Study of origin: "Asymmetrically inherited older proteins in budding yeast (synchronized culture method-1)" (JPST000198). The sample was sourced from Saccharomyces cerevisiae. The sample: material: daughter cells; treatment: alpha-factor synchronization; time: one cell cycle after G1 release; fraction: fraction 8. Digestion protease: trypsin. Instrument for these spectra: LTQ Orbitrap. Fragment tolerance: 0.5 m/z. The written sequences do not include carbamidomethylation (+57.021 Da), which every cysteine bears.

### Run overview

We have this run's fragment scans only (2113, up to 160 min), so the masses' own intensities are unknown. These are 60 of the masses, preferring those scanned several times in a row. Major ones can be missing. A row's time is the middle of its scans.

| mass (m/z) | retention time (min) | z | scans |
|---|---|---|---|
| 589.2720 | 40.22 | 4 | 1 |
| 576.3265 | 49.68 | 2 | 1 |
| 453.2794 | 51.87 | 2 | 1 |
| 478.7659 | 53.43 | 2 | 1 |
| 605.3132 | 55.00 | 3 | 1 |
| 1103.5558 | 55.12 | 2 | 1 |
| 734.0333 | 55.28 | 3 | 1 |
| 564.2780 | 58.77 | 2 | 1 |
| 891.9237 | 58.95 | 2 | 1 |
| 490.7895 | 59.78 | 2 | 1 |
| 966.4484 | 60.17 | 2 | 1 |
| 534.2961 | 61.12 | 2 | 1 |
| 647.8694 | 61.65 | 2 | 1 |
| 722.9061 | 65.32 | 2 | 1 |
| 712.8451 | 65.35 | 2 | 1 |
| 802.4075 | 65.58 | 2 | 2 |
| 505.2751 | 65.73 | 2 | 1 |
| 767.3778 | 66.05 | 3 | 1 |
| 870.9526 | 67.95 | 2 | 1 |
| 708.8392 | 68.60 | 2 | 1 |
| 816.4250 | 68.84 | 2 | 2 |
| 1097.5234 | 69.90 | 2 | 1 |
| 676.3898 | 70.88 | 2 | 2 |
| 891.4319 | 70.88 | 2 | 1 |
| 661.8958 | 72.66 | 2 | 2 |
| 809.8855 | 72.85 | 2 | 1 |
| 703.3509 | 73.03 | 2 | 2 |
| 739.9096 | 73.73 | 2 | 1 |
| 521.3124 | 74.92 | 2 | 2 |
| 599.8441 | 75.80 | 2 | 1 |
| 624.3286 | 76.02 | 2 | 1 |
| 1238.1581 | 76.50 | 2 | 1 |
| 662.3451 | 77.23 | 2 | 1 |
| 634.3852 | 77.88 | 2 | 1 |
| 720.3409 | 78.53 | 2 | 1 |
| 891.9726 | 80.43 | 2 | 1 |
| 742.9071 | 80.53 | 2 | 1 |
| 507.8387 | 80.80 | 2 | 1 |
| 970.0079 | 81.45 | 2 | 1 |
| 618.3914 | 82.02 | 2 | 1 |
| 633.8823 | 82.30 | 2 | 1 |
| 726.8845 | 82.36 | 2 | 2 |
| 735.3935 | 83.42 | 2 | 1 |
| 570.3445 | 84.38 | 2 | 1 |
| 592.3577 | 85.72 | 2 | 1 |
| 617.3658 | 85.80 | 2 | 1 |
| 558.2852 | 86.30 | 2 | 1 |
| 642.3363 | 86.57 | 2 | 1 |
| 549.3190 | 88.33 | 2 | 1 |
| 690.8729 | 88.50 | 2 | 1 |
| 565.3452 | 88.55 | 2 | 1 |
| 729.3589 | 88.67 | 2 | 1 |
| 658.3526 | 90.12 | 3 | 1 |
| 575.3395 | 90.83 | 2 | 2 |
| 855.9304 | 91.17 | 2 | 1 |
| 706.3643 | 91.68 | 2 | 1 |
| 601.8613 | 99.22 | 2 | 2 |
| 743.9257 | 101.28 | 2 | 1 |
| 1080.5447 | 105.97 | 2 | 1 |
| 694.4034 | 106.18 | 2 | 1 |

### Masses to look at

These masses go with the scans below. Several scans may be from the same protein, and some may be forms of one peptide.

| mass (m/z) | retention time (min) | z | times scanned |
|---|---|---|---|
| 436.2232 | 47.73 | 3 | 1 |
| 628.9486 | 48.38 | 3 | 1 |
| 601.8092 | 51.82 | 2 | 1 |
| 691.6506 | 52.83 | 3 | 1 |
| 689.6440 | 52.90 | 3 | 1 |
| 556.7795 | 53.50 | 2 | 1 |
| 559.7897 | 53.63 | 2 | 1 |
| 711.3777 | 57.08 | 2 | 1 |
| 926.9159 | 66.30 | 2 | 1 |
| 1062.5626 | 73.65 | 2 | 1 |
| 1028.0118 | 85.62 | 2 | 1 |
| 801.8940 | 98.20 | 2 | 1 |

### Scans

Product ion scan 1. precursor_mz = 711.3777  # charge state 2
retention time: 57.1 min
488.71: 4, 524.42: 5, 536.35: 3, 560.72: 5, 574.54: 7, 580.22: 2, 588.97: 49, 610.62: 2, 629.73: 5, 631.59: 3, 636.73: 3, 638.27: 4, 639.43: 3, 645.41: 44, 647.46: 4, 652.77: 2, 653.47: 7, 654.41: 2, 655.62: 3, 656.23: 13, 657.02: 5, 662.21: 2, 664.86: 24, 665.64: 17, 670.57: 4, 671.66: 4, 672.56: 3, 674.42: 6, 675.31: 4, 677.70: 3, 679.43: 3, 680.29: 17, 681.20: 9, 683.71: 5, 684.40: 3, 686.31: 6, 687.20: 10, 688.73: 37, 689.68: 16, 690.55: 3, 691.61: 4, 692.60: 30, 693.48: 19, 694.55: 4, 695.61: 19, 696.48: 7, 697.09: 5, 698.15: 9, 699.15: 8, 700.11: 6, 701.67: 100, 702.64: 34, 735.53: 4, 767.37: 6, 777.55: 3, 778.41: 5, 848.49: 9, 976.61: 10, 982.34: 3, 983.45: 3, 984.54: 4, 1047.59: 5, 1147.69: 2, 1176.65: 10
Peptide: RHELQALQAEIN, near certain, 99%
From: Actin cytoskeleton-regulatory complex protein END3 (END3, P39013)
Fragment ions:
m/z 588.97: b10++
m/z 645.41: b11++
m/z 976.61: b8+
m/z 1176.65: b10+
m/z 848.49: b7+
m/z 1047.59: b9+
m/z 735.53: b6+
m/z 536.35: b4+

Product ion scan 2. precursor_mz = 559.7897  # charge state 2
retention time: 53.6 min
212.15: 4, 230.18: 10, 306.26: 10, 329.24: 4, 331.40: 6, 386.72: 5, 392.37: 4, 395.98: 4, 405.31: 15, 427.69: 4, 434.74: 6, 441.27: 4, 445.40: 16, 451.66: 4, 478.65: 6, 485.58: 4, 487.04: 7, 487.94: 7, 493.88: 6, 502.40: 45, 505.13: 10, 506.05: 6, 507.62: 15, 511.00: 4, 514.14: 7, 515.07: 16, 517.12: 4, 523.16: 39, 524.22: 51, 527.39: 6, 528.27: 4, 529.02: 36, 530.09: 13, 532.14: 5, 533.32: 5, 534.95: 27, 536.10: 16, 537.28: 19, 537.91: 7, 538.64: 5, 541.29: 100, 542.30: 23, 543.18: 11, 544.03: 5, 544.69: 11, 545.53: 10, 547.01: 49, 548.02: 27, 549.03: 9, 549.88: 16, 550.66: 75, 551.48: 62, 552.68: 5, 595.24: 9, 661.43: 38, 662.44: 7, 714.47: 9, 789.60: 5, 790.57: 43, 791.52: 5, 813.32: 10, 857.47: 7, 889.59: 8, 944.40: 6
Peptide: DNVEHLVMR[+6.0201], near certain, 98%
From: 26S proteasome regulatory subunit RPN9 (RPN9, Q04062)
Fragment ions:
m/z 550.66: parent-H2O++
m/z 524.22: y4+
m/z 502.40: y8++
m/z 790.57: y6+
m/z 661.43: y5+
m/z 445.40: y7++
m/z 230.18: b2+
m/z 595.24: b5+
m/z 889.59: y7+
m/z 662.44: y5+ iso1
m/z 331.40: y5++
m/z 791.52: y6+ iso1
m/z 441.27: b4-NH3+
m/z 212.15: b2-H2O+
m/z 329.24: b3+

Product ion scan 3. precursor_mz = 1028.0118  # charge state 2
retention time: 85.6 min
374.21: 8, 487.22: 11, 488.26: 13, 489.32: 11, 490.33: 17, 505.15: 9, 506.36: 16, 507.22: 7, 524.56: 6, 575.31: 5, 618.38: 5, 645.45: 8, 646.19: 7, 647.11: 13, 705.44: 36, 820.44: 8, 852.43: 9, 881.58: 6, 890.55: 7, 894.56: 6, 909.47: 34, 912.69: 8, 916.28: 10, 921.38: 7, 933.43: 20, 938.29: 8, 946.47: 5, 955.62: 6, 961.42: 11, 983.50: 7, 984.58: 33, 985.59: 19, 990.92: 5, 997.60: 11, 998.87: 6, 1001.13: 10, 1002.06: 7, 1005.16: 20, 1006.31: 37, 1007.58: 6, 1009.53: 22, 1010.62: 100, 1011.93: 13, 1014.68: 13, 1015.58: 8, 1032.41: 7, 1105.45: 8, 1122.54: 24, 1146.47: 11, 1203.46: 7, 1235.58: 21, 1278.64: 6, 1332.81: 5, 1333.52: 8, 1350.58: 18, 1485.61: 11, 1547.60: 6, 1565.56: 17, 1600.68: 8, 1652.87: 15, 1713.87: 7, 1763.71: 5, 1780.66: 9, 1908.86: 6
Peptide: NVQLDSYLVNGFSQSQQK, near certain, 99%
From: Mediator of RNA polymerase II transcription subunit 2 (MED2, Q12124)
Fragment ions:
m/z 1006.31: y9-NH3+
m/z 705.44: y6+
m/z 909.47: y8+
m/z 1122.54: y10+
m/z 1235.58: y11+
m/z 933.43: b8+
m/z 1350.58: b12+
m/z 490.33: y4+
m/z 1565.56: b14+
m/z 1652.87: b15+
m/z 1014.68: b9-H2O+
m/z 1485.61: y13+
m/z 1146.47: b10+
m/z 916.28: b8-NH3+
m/z 1780.66: b16+
m/z 852.43: y7+
m/z 1600.68: y14+
m/z 912.69: y16-H2O++
m/z 820.44: b7+
m/z 1015.58: b9-H2O+ iso1
m/z 1105.45: y10-NH3+
m/z 1333.52: b12-NH3+
m/z 921.38: y16++
m/z 1203.46: b11+
m/z 1713.87: y15+
m/z 1032.41: b9+
m/z 1908.86: b17+
m/z 1547.60: b14-H2O+
m/z 618.38: y5+
m/z 1332.81: b12-H2O+
m/z 1763.71: b16-NH3+

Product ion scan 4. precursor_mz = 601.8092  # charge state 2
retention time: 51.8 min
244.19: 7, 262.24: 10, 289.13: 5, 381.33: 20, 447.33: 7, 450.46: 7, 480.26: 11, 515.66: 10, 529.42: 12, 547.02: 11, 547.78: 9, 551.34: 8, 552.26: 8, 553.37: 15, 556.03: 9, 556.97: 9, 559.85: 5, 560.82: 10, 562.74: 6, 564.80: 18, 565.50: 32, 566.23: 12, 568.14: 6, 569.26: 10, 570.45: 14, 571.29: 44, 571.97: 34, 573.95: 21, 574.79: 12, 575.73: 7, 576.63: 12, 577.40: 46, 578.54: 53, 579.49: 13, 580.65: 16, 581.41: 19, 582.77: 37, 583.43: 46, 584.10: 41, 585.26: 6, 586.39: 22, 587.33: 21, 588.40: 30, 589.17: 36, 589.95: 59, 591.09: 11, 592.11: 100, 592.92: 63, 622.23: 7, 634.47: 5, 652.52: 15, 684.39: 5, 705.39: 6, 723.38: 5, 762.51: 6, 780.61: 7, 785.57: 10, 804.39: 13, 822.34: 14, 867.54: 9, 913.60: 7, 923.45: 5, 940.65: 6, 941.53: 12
Peptide: GDYSQATVLSR[+6.0201], near certain, 99%
From: 26S proteasome regulatory subunit RPN5 (RPN5, Q12250)
Fragment ions:
m/z 381.33: y3+
m/z 581.41: y5+
m/z 652.52: y6+
m/z 822.34: b8+
m/z 804.39: b8-H2O+
m/z 480.26: y4+
m/z 867.54: y8+
m/z 551.34: b5+
m/z 622.23: b6+
m/z 780.61: y7+
m/z 705.39: b7-H2O+
m/z 762.51: y7-H2O+
m/z 634.47: y6-H2O+
m/z 723.38: b7+

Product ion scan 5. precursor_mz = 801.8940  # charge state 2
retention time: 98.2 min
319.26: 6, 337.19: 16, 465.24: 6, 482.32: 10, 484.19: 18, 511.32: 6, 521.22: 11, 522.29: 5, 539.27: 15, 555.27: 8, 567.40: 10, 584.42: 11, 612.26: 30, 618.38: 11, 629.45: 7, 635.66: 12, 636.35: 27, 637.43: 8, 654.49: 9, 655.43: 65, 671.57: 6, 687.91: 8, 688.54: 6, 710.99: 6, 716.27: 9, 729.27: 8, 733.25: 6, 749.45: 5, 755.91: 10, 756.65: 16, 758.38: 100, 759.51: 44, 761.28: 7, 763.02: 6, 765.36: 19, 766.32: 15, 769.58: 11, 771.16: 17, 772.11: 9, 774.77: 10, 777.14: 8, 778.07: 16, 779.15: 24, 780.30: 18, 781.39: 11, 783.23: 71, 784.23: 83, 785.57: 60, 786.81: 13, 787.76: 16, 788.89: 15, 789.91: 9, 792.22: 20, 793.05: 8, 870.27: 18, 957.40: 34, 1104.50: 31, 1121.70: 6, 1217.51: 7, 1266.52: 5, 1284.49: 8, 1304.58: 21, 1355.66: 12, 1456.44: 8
Peptide: NALSLFSSDWYATK, near certain, 99%
From: Uncharacterized protein YOR238W (YOR238W, Q08634)
Fragment ions:
m/z 783.23: y6+
m/z 957.40: y8+
m/z 1104.50: y9+
m/z 1304.58: y11+
m/z 765.36: y6-H2O+
m/z 870.27: y7+
m/z 1355.66: b12+
m/z 618.38: a6+
m/z 482.32: y4+ or b5-NH3+
m/z 716.27: b7-NH3+
m/z 1284.49: b11+
m/z 1217.51: y10+
m/z 629.45: b6-NH3+
m/z 465.24: y4-NH3+
m/z 319.26: y3+
m/z 733.25: b7+
m/z 1266.52: b11-H2O+

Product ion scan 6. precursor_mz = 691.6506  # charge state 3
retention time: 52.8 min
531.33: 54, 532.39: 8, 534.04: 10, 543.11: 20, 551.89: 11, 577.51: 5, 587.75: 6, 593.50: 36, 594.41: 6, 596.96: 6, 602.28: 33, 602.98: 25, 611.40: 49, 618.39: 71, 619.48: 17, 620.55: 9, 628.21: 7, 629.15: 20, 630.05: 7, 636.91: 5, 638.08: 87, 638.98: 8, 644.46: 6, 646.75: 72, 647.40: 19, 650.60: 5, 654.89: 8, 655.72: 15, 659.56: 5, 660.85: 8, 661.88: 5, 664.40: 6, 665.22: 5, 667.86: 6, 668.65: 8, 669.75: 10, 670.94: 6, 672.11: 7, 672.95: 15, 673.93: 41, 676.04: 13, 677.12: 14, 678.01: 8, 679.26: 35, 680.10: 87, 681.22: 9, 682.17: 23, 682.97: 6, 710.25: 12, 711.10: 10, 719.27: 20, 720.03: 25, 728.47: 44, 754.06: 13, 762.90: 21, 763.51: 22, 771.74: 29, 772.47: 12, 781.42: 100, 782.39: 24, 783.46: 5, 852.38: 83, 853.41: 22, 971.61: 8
Peptide: no reliable match

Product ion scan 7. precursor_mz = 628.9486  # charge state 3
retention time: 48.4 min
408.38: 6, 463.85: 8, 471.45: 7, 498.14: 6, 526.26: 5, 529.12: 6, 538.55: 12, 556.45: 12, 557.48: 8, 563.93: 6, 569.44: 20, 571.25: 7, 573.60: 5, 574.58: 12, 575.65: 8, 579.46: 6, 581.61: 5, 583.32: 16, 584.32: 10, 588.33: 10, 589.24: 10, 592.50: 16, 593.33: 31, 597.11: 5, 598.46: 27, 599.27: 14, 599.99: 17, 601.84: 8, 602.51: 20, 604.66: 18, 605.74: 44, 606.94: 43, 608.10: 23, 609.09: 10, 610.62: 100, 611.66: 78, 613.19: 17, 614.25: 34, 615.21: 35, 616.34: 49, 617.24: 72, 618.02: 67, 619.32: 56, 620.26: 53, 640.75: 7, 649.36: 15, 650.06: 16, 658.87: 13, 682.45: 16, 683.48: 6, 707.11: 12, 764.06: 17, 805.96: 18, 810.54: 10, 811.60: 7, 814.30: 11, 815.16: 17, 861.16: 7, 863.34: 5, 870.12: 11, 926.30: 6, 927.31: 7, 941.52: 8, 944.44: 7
Peptide: CPTNDGNGQMQLADHVK, near certain, 99%
From: Calcipressin-like protein (RCN1, P36054)
Fragment ions:
m/z 593.33: b11-H2O++
m/z 569.44: y5+
m/z 602.51: b11++
m/z 764.06: y14++
m/z 682.45: y6+
m/z 649.36: y12++
m/z 658.87: b12++
m/z 707.11: y13++
m/z 538.55: b10++
m/z 870.12: b16++
m/z 814.30: y15++
m/z 810.54: y7+
m/z 588.33: b5+
m/z 941.52: y8+
m/z 571.25: b5-NH3+
m/z 944.44: b9+
m/z 471.45: y8++
m/z 926.30: b9-H2O+
m/z 683.48: y6+ iso1
m/z 563.93: y10++
m/z 498.14: y4+

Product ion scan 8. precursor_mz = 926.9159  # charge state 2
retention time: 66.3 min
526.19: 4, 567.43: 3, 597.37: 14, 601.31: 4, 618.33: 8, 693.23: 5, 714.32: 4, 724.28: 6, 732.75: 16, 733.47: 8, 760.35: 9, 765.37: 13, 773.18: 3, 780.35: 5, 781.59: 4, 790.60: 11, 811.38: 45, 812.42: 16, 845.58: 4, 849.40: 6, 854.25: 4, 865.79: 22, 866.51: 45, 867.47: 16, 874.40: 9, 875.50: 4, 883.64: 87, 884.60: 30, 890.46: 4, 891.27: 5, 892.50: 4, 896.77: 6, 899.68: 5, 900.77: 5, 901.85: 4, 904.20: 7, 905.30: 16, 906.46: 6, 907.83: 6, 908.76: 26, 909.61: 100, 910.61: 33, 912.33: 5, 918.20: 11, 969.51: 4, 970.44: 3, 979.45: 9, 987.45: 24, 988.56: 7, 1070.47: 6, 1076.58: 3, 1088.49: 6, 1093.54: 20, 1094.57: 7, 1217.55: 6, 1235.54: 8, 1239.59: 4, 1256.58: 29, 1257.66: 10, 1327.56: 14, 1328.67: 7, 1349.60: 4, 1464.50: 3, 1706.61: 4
Peptide: SWDHAYNITFNNQDK, near certain, 99%
From: DNA-directed RNA polymerase III subunit RPC1 (RPO31, P04051)
Fragment ions:
m/z 883.64: y14++
m/z 866.51: y7+
m/z 1256.58: y10+
m/z 987.45: b8+
m/z 1093.54: y9+
m/z 867.47: y7+ iso1
m/z 732.75: y12++ or b12++
m/z 597.37: b5+
m/z 1327.56: y11+
m/z 765.37: y6+
m/z 790.60: y13++
m/z 918.20: parent-H2O++
m/z 1257.66: y10+ iso1
m/z 979.45: y8+
m/z 760.35: b6+
m/z 874.40: b7+
m/z 1235.54: b10+
m/z 618.33: y5+
m/z 988.56: b8+ iso1
m/z 1328.67: y11+ iso1
m/z 1094.57: y9+ iso1
m/z 1088.49: b9+
m/z 1070.47: b9-H2O+
m/z 849.40: y7-NH3+
m/z 1217.55: b10-H2O+
m/z 1706.61: b14+
m/z 1349.60: b11+
m/z 1239.59: y10-NH3+
m/z 526.19: b4+
m/z 601.31: y5-NH3+
m/z 969.51: b8-H2O+
m/z 875.50: b7+ iso1
m/z 1076.58: y9-NH3+

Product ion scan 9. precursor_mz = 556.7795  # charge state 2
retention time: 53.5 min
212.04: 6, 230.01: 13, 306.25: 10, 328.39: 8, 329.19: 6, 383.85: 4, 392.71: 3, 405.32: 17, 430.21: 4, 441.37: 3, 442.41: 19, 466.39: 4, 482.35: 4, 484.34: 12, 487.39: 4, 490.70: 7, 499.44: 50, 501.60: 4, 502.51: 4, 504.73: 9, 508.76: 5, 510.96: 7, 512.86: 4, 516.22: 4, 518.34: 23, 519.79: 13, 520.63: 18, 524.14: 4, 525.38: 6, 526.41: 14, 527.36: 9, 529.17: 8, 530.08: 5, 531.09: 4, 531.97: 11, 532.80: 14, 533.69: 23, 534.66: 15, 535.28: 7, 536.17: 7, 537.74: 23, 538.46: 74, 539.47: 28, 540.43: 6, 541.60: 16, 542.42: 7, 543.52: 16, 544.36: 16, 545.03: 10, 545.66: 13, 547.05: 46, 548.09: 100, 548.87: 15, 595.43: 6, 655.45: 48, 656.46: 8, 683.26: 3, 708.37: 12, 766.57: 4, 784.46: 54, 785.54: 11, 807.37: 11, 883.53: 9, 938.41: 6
Against scan 2, this peptide measures about 6.02 Da lighter. Shared peaks include scan 2's b2+, b3+ and b5+. Shifted by that mass, divided by the ion's charge: that scan's y4+ to 518.34, y5+ to 655.45, y5++ to 328.39, y6+ to 784.46, y7+ to 883.53.
Peptide: DNVEHLVMR, near certain, 99%
From: 26S proteasome regulatory subunit RPN9 (RPN9, Q04062)
Fragment ions:
m/z 548.09: parent-H2O++
m/z 784.46: y6+
m/z 499.44: y8++
m/z 655.45: y5+
m/z 518.34: y4+
m/z 442.41: y7++
m/z 405.32: y3+
m/z 230.01: b2+
m/z 708.37: b6+
m/z 807.37: b7+
m/z 785.54: y6+ iso1
m/z 306.25: y2+
m/z 883.53: y7+
m/z 328.39: y5++
m/z 656.46: y5+ iso1
m/z 595.43: b5+
m/z 329.19: b3+
m/z 938.41: b8+
m/z 212.04: b2-H2O+
m/z 430.21: a4+
m/z 392.71: y6++

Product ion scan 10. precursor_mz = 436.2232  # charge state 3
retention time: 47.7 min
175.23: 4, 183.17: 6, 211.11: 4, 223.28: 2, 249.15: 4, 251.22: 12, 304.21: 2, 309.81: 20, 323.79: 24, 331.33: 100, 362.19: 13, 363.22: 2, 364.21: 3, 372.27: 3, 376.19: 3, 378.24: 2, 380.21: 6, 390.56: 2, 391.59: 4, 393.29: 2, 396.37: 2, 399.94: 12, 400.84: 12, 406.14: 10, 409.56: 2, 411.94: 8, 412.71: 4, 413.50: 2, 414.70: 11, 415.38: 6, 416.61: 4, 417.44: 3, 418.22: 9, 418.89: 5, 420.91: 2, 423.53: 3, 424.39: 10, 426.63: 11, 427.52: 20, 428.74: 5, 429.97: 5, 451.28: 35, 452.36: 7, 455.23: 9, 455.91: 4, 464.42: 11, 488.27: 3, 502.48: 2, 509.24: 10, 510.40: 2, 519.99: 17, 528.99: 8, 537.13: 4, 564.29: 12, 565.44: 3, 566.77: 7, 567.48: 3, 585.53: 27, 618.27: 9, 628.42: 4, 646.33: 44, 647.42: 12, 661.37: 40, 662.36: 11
Peptide: HLEEHPLFER, near certain, 99%
From: tRNA (guanine-N(7)-)-methyltransferase (TRM8, Q12009)
Fragment ions:
m/z 331.33: y5++
m/z 646.33: b5+
m/z 661.37: y5+
m/z 451.28: y3+
m/z 585.53: y9++
m/z 323.79: b5++
m/z 362.19: b3-H2O+
m/z 647.42: b5+ iso1
m/z 564.29: y4+
m/z 399.94: y6++
m/z 251.22: b2+
m/z 662.36: y5+ iso1
m/z 464.42: y7++
m/z 509.24: b4+
m/z 455.23: y7-H2O++
m/z 452.36: y3+ iso1
m/z 566.77: b9++
m/z 380.21: b3+
m/z 175.23: y1+
m/z 565.44: y4+ iso1
m/z 510.40: b4+ iso1
m/z 363.22: b3-H2O+ iso1
m/z 304.21: y2+

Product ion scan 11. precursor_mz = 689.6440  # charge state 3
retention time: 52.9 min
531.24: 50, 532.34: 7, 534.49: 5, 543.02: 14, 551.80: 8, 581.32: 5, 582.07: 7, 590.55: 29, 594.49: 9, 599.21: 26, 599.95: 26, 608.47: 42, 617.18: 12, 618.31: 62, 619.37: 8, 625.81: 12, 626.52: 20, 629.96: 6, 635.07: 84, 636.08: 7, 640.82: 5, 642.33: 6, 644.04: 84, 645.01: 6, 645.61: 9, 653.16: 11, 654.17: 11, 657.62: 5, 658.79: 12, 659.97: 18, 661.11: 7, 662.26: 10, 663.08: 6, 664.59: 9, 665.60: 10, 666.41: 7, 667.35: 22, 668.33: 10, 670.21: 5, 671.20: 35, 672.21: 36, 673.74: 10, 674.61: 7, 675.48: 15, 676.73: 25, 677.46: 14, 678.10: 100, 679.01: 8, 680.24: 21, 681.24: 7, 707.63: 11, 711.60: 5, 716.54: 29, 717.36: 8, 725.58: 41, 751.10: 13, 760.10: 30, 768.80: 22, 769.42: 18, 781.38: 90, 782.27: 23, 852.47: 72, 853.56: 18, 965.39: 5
Peptide: QQGHFDSTNSLAYSPDGSR, very likely, 90%
From: Periodic tryptophan protein 2 (PWP2, P25635)
Fragment ions:
m/z 678.10: y13++
m/z 781.38: y7+
m/z 644.04: b12++
m/z 852.47: y8+
m/z 618.31: y6+
m/z 531.24: y5+
m/z 608.47: b11++
m/z 725.58: b13++
m/z 782.27: y7+ iso1
m/z 768.80: b14++
m/z 853.56: y8+ iso1
m/z 619.37: y6+ iso1
m/z 551.80: b10++
m/z 532.34: y5+ iso1
m/z 581.32: b5-NH3+
m/z 965.39: y9+

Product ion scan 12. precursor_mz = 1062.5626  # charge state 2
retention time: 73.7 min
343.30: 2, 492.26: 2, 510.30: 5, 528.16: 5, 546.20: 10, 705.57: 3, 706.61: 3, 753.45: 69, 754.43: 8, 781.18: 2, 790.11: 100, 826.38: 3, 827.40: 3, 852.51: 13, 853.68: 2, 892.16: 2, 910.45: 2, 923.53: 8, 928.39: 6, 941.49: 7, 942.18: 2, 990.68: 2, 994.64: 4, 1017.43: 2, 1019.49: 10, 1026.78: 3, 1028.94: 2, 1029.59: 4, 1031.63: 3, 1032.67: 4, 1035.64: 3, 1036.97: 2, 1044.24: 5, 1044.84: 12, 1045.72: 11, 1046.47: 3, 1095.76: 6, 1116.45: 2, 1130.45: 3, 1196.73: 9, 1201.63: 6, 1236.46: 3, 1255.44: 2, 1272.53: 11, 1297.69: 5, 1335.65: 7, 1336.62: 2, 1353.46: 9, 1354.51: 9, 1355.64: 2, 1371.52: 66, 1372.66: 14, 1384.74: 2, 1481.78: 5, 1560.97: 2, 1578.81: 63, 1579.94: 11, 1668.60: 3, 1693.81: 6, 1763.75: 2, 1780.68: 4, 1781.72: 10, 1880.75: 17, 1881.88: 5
Peptide: NQTSDPPSTTTAAVPSIIVPK, near certain, 99%
From: Uncharacterized protein YPL068C (YPL068C, Q02749)
Fragment ions:
m/z 790.11: y16++
m/z 753.45: y7+
m/z 1371.52: b14+
m/z 1578.81: y16+
m/z 1880.75: b19+
m/z 1372.66: b14+ iso1
m/z 852.51: y8+
m/z 1272.53: b13+
m/z 1579.94: y16+ iso1
m/z 546.20: b5+
m/z 1781.72: b18+
m/z 1354.51: b14-NH3+
m/z 1353.46: b14-H2O+
m/z 1196.73: y12+
m/z 754.43: y7+ iso1
m/z 923.53: y9+
m/z 941.49: y19++
m/z 1693.81: y17+
m/z 1095.76: y11+
m/z 928.39: b9+
m/z 1201.63: b12+
m/z 1481.78: y15+
m/z 528.16: b5-H2O+
m/z 1297.69: y13+
m/z 994.64: y10+
m/z 1029.59: b10+
m/z 1668.60: b17+
m/z 1130.45: b11+
m/z 1763.75: b18-H2O+
m/z 343.30: y3+
m/z 1255.44: b13-NH3+
m/z 1355.64: b14-NH3+ iso1
m/z 853.68: y8+ iso1

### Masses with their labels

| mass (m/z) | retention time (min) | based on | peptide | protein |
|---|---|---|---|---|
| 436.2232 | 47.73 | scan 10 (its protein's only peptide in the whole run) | HLEEHPLFER | TRM8 (rests on one peptide) |
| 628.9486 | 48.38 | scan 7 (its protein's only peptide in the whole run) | CPTNDGNGQMQLADHVK | RCN1 (rests on one peptide) |
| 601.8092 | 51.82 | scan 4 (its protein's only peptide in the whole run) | GDYSQATVLSR[+6.0201] | RPN5 (rests on one peptide) |
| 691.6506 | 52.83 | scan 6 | unlabelled | - |
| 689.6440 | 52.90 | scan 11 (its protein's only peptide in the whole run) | QQGHFDSTNSLAYSPDGSR | PWP2 (rests on one peptide) |
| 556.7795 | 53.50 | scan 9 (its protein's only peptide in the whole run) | DNVEHLVMR | RPN9 (rests on one peptide) |
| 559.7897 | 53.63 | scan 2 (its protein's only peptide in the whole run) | DNVEHLVMR[+6.0201] | RPN9 (rests on one peptide) |
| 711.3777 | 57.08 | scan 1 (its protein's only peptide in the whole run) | RHELQALQAEIN | END3 (rests on one peptide) |
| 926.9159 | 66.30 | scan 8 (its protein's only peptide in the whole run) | SWDHAYNITFNNQDK | RPO31 (rests on one peptide) |
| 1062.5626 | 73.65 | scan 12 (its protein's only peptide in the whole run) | NQTSDPPSTTTAAVPSIIVPK | YPL068C (rests on one peptide) |
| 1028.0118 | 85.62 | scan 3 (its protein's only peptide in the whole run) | NVQLDSYLVNGFSQSQQK | MED2 (rests on one peptide) |
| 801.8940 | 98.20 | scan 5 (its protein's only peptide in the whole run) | NALSLFSSDWYATK | YOR238W (rests on one peptide) |